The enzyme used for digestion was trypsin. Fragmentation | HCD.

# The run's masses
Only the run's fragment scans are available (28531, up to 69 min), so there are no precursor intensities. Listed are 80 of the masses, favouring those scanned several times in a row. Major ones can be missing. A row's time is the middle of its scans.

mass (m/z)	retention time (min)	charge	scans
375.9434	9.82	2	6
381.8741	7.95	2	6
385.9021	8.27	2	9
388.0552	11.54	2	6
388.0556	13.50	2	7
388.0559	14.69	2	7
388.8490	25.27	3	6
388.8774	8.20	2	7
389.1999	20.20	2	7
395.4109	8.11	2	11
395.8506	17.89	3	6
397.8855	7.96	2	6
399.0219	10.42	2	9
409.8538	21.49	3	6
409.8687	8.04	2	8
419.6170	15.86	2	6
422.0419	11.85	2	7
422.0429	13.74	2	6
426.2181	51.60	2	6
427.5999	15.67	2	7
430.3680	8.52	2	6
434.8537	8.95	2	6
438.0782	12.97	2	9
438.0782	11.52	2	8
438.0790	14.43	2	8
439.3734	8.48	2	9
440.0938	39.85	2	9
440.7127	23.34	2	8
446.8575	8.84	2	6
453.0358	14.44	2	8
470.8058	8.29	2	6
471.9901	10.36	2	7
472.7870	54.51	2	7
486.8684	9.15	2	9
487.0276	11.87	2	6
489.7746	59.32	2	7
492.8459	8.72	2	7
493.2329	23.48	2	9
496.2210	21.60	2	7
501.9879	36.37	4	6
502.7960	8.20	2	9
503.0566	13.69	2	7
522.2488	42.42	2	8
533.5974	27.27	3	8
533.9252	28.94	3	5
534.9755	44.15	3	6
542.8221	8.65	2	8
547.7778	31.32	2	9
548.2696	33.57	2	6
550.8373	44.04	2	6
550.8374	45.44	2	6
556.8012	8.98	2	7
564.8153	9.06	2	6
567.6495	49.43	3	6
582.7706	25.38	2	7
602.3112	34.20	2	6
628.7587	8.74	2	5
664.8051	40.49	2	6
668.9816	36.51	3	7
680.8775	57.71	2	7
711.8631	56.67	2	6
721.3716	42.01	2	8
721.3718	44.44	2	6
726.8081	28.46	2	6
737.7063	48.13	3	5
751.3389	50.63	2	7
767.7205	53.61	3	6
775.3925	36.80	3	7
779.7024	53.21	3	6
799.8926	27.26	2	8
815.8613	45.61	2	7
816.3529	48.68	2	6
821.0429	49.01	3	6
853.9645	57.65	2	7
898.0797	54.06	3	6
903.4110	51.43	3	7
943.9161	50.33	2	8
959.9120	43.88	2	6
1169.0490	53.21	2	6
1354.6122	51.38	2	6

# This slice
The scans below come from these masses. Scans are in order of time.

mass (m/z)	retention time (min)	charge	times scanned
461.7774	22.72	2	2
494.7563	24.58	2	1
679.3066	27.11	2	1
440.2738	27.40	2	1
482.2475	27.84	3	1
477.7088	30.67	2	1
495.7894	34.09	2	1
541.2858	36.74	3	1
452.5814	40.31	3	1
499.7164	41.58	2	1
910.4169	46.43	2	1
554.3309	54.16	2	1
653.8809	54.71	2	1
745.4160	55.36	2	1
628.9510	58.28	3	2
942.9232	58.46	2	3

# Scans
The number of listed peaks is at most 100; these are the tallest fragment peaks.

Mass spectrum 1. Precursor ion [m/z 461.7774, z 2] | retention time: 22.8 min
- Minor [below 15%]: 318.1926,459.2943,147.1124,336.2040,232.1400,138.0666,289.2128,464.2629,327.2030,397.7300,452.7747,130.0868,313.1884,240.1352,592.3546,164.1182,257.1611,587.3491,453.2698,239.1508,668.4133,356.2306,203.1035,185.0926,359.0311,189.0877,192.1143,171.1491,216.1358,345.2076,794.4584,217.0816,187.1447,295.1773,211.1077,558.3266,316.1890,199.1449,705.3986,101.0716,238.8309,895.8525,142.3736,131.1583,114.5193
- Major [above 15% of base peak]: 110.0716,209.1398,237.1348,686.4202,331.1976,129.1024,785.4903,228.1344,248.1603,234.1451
Potential peptides:
1) HVVQKPSK (secure)
Marked peaks:
147.1124  y1
234.1451  y2
331.1976  y3
459.2943  y4
587.3491  y5
686.4202  y6
785.4903  y7
237.1348  b2
336.2040  b3
464.2629  b4
592.3546  b5
345.2076  b6 2+
129.1024  y1-H2O
130.0868  y1-NH3
216.1358  y2-H2O
313.1884  y3-H2O
668.4133  y6-H2O
318.1926  b3-H2O
209.1398  a2
452.7747  parent-H2O 2+
453.2698  parent-NH3 2+
171.1491  int(VV-CO)
185.0926  int(PS)
199.1449  int(VV)
228.1344  int(VQ)
257.1611  int(QK)
327.2030  int(VVQ)
356.2306  int(VQK)
101.0716  imm(Q)
110.0716  imm(H)

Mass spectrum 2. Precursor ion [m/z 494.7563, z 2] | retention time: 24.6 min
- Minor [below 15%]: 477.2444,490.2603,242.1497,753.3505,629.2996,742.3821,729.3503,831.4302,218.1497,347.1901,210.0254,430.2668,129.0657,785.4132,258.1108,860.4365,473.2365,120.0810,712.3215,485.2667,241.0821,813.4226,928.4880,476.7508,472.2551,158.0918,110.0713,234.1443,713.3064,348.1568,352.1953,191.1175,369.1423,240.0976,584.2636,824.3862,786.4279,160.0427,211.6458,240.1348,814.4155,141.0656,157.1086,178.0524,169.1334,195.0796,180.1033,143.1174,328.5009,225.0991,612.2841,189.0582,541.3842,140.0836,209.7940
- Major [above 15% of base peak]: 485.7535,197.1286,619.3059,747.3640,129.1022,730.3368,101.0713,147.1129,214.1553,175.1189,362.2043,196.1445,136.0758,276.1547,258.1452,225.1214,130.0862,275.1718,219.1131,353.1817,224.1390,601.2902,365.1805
Potential peptides:
1) QLQEQSGAK (secure)
Marked peaks:
147.1129  y1
218.1497  y2
275.1718  y3
362.2043  y4
490.2603  y5
619.3059  y6
747.3640  y7
242.1497  b2
129.1022  y1-H2O
130.0862  y1-NH3
258.1452  y3-NH3
472.2551  y5-H2O
473.2365  y5-NH3
601.2902  y6-H2O
729.3503  y7-H2O
730.3368  y7-NH3
365.1805  y7-H2O 2+
224.1390  b2-H2O
225.1214  b2-NH3
352.1953  b3-H2O
353.1817  b3-NH3
753.3505  b7-H2O
824.3862  b8-H2O
101.0713  a1
214.1553  a2
485.7535  parent-H2O 2+
129.0657  int(GA)
240.0976  int(QE-H2O)
258.1108  int(QE)

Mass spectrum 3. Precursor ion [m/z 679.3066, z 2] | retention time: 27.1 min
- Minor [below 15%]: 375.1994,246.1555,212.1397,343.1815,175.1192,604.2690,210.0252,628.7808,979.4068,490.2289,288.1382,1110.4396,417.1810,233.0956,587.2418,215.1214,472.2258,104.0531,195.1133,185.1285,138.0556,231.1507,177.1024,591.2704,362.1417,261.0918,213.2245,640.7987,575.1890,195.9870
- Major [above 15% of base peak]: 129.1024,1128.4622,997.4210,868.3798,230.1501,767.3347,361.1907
Potential peptides:
1) TKMETYNDEAR (secure)
Marked peaks:
175.1192  y1
246.1555  y2
375.1994  y3
604.2690  y5
767.3347  y6
997.4210  y8
1128.4622  y9
628.7808  y10 2+
230.1501  b2
361.1907  b3
490.2289  b4
868.3798  b7
587.2418  y5-NH3
979.4068  y8-H2O
1110.4396  y9-H2O
212.1397  b2-H2O
343.1815  b3-H2O
472.2258  b4-H2O
233.0956  int(ME-CO)
261.0918  int(ME)
104.0531  imm(M)
231.1507  b2 isotope

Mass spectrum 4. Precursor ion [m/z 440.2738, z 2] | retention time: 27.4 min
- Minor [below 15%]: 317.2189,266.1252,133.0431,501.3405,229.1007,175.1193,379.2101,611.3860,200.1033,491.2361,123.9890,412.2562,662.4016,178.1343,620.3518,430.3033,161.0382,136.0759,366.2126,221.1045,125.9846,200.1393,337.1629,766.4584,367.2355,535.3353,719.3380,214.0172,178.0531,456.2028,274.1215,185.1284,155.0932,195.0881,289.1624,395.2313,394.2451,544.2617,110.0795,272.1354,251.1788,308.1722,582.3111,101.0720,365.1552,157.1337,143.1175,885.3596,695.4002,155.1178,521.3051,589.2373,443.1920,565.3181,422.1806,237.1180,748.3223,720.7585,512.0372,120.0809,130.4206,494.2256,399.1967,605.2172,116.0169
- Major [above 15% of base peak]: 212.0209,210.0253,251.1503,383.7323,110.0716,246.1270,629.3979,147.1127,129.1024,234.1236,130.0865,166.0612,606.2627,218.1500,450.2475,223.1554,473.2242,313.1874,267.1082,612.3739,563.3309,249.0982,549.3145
Potential peptides:
1) LHQALVAK (secure)
Marked peaks:
147.1127  y1
218.1500  y2
317.2189  y3
430.3033  y4
501.3405  y5
629.3979  y6
766.4584  y7
383.7323  y7 2+
251.1503  b2
379.2101  b3
450.2475  b4
563.3309  b5
662.4016  b6
129.1024  y1-H2O
130.0865  y1-NH3
200.1393  y2-H2O
612.3739  y6-NH3
223.1554  a2
535.3353  a5
313.1874  int(QAL)
337.1629  int(HQA)
412.2562  int(QALV)
101.0720  imm(Q)
110.0716  imm(H)

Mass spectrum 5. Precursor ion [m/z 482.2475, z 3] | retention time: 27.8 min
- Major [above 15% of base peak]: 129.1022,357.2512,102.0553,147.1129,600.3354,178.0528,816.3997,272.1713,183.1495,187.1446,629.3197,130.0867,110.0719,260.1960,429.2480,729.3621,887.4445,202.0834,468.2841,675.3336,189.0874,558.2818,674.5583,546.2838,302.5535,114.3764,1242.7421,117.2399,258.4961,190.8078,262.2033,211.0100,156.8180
Potential peptides:
1) SNKVEASENEPIK (secure)
Marked peaks:
147.1129  y1
260.1960  y2
357.2512  y3
600.3354  y5
816.3997  y7
887.4445  y8
202.0834  b2
429.2480  b4
558.2818  b5
629.3197  b6
129.1022  y1-H2O
130.0867  y1-NH3
468.2841  y4-H2O
102.0553  imm(E)

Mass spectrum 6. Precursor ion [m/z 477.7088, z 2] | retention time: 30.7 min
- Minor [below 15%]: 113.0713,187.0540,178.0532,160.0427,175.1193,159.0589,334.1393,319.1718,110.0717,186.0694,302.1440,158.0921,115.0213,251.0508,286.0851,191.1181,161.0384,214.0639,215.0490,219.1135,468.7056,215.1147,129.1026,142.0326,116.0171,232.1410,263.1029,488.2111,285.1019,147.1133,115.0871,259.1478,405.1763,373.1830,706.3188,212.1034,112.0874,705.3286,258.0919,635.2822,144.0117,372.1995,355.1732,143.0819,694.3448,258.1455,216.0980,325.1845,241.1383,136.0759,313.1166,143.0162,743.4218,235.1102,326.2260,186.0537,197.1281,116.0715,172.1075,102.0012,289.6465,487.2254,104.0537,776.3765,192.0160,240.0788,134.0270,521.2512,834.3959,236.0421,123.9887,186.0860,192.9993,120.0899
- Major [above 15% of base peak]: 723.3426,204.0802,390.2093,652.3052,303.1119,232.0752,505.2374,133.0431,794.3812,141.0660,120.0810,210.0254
Potential peptides:
1) C[Carbamidomethyl]AAFDASGR (secure)
Marked peaks:
175.1193  y1
232.1410  y2
319.1718  y3
390.2093  y4
505.2374  y5
652.3052  y6
723.3426  y7
794.3812  y8
232.0752  b2
303.1119  b3
158.0921  y1-NH3
215.1147  y2-NH3
302.1440  y3-NH3
372.1995  y4-H2O
373.1830  y4-NH3
487.2254  y5-H2O
488.2111  y5-NH3
635.2822  y6-NH3
705.3286  y7-H2O
706.3188  y7-NH3
776.3765  y8-H2O
214.0639  b2-H2O
285.1019  b3-H2O
133.0431  a1
204.0802  a2
468.7056  parent-H2O 2+
115.0871  int(AA-CO)
143.0819  int(AA)
191.1181  int(AF-CO)
216.0980  int(ASG)
219.1135  int(AF)
235.1102  int(FD-CO)
263.1029  int(FD)
334.1393  int(AFD)
405.1763  int(AAFD)
112.0874  imm(R-NH3)
120.0810  imm(F)

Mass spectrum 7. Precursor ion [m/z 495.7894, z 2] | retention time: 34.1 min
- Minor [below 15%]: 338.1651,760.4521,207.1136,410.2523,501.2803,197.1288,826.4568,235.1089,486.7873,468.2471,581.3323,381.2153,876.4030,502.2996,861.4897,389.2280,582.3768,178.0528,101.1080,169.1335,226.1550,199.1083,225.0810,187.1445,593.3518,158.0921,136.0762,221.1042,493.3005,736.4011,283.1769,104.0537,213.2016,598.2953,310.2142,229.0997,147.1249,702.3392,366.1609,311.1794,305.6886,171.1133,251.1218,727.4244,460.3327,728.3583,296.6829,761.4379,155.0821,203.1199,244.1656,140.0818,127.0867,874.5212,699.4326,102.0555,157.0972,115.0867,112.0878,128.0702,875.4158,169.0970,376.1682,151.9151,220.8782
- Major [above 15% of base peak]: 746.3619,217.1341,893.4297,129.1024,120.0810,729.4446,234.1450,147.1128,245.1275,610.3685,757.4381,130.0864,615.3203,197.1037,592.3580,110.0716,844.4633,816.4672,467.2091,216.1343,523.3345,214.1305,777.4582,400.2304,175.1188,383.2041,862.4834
Potential peptides:
1) GRPVISFSK (secure)
Marked peaks:
147.1128  y1
234.1450  y2
381.2153  y3
468.2471  y4
581.3323  y5
777.4582  y7
389.2280  y7 2+
214.1305  b2
311.1794  b3
410.2523  b4
523.3345  b5
610.3685  b6
305.6886  b6 2+
757.4381  b7
844.4633  b8
129.1024  y1-H2O
130.0864  y1-NH3
216.1343  y2-H2O
197.1037  b2-NH3
592.3580  b6-H2O
296.6829  b6-H2O 2+
826.4568  b8-H2O
582.3768  a6
729.4446  a7
486.7873  parent-H2O 2+
310.2142  int(PVI)
101.1080  imm(K)
112.0878  imm(R-NH3)
120.0810  imm(F)

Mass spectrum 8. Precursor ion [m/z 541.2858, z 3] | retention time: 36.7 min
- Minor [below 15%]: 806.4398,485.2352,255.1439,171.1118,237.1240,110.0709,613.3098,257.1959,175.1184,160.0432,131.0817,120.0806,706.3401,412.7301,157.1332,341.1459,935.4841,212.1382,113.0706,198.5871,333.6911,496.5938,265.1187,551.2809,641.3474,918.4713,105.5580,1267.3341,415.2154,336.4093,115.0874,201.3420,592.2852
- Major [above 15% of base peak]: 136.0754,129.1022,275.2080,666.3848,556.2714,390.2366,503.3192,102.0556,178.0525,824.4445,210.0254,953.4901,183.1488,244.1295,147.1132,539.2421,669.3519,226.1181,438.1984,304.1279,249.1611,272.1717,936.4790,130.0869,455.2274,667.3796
Potential peptides: no confident match

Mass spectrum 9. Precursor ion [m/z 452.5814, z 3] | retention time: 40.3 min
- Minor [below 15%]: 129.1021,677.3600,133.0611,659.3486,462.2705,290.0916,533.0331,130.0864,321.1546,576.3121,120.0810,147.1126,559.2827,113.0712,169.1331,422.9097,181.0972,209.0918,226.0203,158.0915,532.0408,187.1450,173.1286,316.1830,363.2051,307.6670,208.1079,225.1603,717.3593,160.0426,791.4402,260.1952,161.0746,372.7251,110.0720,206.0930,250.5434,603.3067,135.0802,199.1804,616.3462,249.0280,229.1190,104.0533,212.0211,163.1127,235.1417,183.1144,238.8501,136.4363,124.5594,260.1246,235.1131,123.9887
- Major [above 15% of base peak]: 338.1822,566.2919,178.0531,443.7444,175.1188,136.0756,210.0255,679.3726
Potential peptides:
1) KAYVNTLIDYR (secure)
Marked peaks:
175.1188  y1
338.1822  y2
566.2919  y4
679.3726  y5
363.2051  b3
462.2705  b4
576.3121  b5
677.3600  b6
158.0915  y1-NH3
321.1546  y2-NH3
183.1144  b2-NH3
559.2827  b5-NH3
659.3486  b6-H2O
229.1190  int(ID)
136.0756  imm(Y)

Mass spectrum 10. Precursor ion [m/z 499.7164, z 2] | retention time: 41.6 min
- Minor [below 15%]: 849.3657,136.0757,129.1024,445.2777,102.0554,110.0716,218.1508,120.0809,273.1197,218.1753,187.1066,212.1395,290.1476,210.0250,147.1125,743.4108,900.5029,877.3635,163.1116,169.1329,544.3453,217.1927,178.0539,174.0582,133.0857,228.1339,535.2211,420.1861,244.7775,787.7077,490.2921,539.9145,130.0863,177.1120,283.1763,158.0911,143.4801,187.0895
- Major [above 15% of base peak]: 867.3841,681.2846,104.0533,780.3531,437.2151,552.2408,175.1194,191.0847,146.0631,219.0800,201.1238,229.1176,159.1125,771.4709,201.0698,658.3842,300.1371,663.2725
Potential peptides:
1) MSVEDFDR (secure)
Marked peaks:
175.1194  y1
290.1476  y2
437.2151  y3
552.2408  y4
681.2846  y5
780.3531  y6
867.3841  y7
219.0800  b2
158.0911  y1-NH3
273.1197  y2-NH3
420.1861  y3-NH3
535.2211  y4-NH3
663.2725  y5-H2O
201.0698  b2-H2O
300.1371  b3-H2O
191.0847  a2
159.1125  int(SV-CO)
187.1066  int(SV)
201.1238  int(VE-CO)
229.1176  int(VE)
102.0554  imm(E)
104.0533  imm(M)
120.0809  imm(F)

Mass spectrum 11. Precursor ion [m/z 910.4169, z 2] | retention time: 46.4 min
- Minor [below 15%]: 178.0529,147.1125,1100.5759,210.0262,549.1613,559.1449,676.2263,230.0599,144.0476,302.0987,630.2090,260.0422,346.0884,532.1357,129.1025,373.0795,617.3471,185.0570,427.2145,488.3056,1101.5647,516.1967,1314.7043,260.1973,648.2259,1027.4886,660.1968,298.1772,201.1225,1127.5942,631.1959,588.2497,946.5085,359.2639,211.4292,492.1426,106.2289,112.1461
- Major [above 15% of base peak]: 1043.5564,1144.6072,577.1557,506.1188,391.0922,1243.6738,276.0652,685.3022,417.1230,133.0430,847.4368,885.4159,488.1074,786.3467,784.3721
Potential peptides:
1) C[Carbamidomethyl]DDDAVTPVTEEEVLK (secure)
Marked peaks:
147.1125  y1
260.1973  y2
359.2639  y3
488.3056  y4
617.3471  y5
847.4368  y7
946.5085  y8
1043.5564  y9
1144.6072  y10
1243.6738  y11
1314.7043  y12
276.0652  b2
391.0922  b3
506.1188  b4
577.1557  b5
676.2263  b6
129.1025  y1-H2O
1127.5942  y10-NH3
373.0795  b3-H2O
488.1074  b4-H2O
559.1449  b5-H2O
133.0430  a1
549.1613  a5
648.2259  a6
201.1225  int(VT)
298.1772  int(VTP)
302.0987  int(DDA)
346.0884  int(DDD)
417.1230  int(DDDA)
427.2145  int(PVTE)
685.3022  int(PVTEEE)

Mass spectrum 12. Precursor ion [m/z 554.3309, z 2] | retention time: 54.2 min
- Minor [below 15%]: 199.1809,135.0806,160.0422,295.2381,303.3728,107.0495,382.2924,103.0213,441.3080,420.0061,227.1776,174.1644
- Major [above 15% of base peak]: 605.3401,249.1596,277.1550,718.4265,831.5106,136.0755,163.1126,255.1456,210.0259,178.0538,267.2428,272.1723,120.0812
Potential peptides:
1) LYIIGYIPR (secure)
Marked peaks:
272.1723  y2
605.3401  y5
718.4265  y6
831.5106  y7
277.1550  b2
255.1456  y2-NH3
249.1596  a2
199.1809  int(II-CO)
227.1776  int(II)
136.0755  imm(Y)

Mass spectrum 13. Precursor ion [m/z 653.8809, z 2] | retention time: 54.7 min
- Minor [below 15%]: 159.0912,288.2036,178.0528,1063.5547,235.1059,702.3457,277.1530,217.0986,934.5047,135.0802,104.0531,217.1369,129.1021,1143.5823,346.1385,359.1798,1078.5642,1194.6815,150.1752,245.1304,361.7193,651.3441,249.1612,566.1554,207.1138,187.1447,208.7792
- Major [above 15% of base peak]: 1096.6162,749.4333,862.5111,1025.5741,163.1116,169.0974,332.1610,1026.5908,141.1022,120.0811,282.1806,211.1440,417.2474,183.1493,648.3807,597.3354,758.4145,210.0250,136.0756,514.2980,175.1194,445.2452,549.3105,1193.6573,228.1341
Potential peptides:
1) LPAYLTVQFVR (secure)
Marked peaks:
175.1194  y1
549.3105  y4
648.3807  y5
749.4333  y6
862.5111  y7
1025.5741  y8
1096.6162  y9
1193.6573  y10
597.3354  y10 2+
211.1440  b2
282.1806  b3
445.2452  b4
183.1493  a2
417.2474  a4
141.1022  int(PA-CO)
169.0974  int(PA)
207.1138  int(AY-CO)
228.1341  int(VQ)
235.1059  int(AY)
249.1612  int(YL-CO)
277.1530  int(YL)
332.1610  int(PAY)
120.0811  imm(F)
136.0756  imm(Y)

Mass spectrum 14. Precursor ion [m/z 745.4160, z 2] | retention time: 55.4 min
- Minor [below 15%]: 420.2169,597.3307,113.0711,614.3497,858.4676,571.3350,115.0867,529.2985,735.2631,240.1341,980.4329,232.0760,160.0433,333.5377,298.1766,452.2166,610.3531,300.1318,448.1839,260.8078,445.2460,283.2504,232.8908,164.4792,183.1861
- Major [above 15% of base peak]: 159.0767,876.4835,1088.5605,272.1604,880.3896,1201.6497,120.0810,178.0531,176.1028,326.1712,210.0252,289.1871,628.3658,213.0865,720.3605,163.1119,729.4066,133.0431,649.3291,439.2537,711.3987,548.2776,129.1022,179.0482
Potential peptides:
1) KELSAVTFPDIIR[Deamidated] (probable)
Marked peaks:
176.1028  y1
289.1871  y2
614.3497  y5
529.2985  b5
628.3658  b6
729.4066  b7
876.4835  b8
1088.5605  b10
1201.6497  b11
159.0767  y1-NH3
272.1604  y2-NH3
240.1341  b2-H2O
610.3531  b6-H2O
711.3987  b7-H2O
858.4676  b8-H2O
213.0865  int(PD)
326.1712  int(PDI)
439.2537  int(PDII)
445.2460  int(VTFP)
120.0810  imm(F)

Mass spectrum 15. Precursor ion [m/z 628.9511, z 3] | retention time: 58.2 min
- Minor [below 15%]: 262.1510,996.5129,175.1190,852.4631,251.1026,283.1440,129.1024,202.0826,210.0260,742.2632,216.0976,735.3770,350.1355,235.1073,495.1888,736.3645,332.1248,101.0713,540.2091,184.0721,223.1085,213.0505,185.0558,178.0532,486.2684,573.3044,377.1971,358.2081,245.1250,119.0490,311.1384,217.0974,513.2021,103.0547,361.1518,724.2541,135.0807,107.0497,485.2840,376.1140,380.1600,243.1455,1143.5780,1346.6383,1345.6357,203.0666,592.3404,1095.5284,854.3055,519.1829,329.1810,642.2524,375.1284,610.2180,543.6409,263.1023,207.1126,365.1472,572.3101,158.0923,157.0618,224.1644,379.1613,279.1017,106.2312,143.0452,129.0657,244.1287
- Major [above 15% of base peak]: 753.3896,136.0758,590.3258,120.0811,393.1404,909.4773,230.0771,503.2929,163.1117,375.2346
Potential peptides:
1) NDYFSDFSGVYSQISR (secure)
Marked peaks:
175.1190  y1
262.1510  y2
375.2346  y3
503.2929  y4
590.3258  y5
753.3896  y6
377.1971  y6 2+
852.4631  y7
909.4773  y8
996.5129  y9
1143.5780  y10
1345.6357  y12
230.0771  b2
393.1404  b3
540.2091  b4
742.2632  b6
158.0923  y1-NH3
245.1250  y2-NH3
358.2081  y3-NH3
485.2840  y4-H2O
486.2684  y4-NH3
243.1455  y4-H2O 2+
572.3101  y5-H2O
573.3044  y5-NH3
735.3770  y6-H2O
736.3645  y6-NH3
213.0505  b2-NH3
375.1284  b3-H2O
376.1140  b3-NH3
610.2180  b5-NH3
724.2541  b6-H2O
202.0826  a2
365.1472  a3
185.0558  int(SD-H2O)
203.0666  int(SD)
207.1126  int(FS-CO)
216.0976  int(SQ)
217.0974  int(FS-H2O)
223.1085  int(YS-CO)
235.1073  int(FS)
244.1287  int(SGV)
251.1026  int(YS)
263.1023  int(DF)
283.1440  int(YF-CO)
311.1384  int(YF)
329.1810  int(SQI)
332.1248  int(FSD-H2O)
350.1355  int(FSD)
361.1518  int(YSQ-H2O)
379.1613  int(YSQ)
101.0713  imm(Q)
120.0811  imm(F)
136.0758  imm(Y)
1346.6383  y12 isotope

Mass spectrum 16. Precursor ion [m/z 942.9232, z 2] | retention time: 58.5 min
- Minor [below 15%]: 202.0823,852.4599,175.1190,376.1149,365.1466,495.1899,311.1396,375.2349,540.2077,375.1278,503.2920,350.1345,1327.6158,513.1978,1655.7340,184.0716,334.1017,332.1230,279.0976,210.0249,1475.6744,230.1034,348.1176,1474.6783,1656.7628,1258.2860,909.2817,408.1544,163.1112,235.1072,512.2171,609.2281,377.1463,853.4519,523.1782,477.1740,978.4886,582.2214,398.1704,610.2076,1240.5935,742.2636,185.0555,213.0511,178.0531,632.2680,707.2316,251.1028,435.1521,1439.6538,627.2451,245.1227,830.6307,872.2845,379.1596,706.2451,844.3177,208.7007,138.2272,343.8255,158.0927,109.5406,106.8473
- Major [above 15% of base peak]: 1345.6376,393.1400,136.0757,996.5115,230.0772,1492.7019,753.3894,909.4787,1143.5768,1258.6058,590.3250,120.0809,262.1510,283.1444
The same neutral mass as scan 15, at another charge and at about the same time. Shared peaks include scan 15's y4, y5, y6, y7, y8, y9, y10 and y12.
Potential peptides:
1) NDYFSDFSGVYSQISR (secure)
Marked peaks:
175.1190  y1
262.1510  y2
375.2349  y3
503.2920  y4
590.3250  y5
753.3894  y6
852.4599  y7
909.4787  y8
996.5115  y9
1143.5768  y10
1258.6058  y11
1345.6376  y12
1492.7019  y13
230.0772  b2
393.1400  b3
540.2077  b4
627.2451  b5
742.2636  b6
158.0927  y1-NH3
245.1227  y2-NH3
1240.5935  y11-H2O
1327.6158  y12-H2O
1475.6744  y13-NH3
213.0511  b2-NH3
375.1278  b3-H2O
376.1149  b3-NH3
523.1782  b4-NH3
609.2281  b5-H2O
202.0823  a2
365.1466  a3
512.2171  a4
235.1072  int(FS)
251.1028  int(YS)
279.0976  int(DY)
283.1444  int(YF-CO)
311.1396  int(YF)
332.1230  int(FSD-H2O)
350.1345  int(FSD)
379.1596  int(YSQ)
398.1704  int(YFS)
513.1978  int(DYFS)
120.0809  imm(F)
136.0757  imm(Y)

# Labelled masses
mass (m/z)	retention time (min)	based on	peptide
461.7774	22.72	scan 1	HVVQKPSK
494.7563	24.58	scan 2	QLQEQSGAK
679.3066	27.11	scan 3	TKMETYNDEAR
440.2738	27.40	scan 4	LHQALVAK
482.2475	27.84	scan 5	SNKVEASENEPIK
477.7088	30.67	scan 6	C[Carbamidomethyl]AAFDASGR
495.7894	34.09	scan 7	GRPVISFSK
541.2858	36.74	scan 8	no label
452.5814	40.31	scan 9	KAYVNTLIDYR
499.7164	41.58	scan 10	MSVEDFDR
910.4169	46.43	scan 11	C[Carbamidomethyl]DDDAVTPVTEEEVLK
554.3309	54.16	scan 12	LYIIGYIPR
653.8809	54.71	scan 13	LPAYLTVQFVR
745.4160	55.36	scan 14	KELSAVTFPDIIR[Deamidated]
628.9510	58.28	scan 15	NDYFSDFSGVYSQISR
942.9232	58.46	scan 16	NDYFSDFSGVYSQISR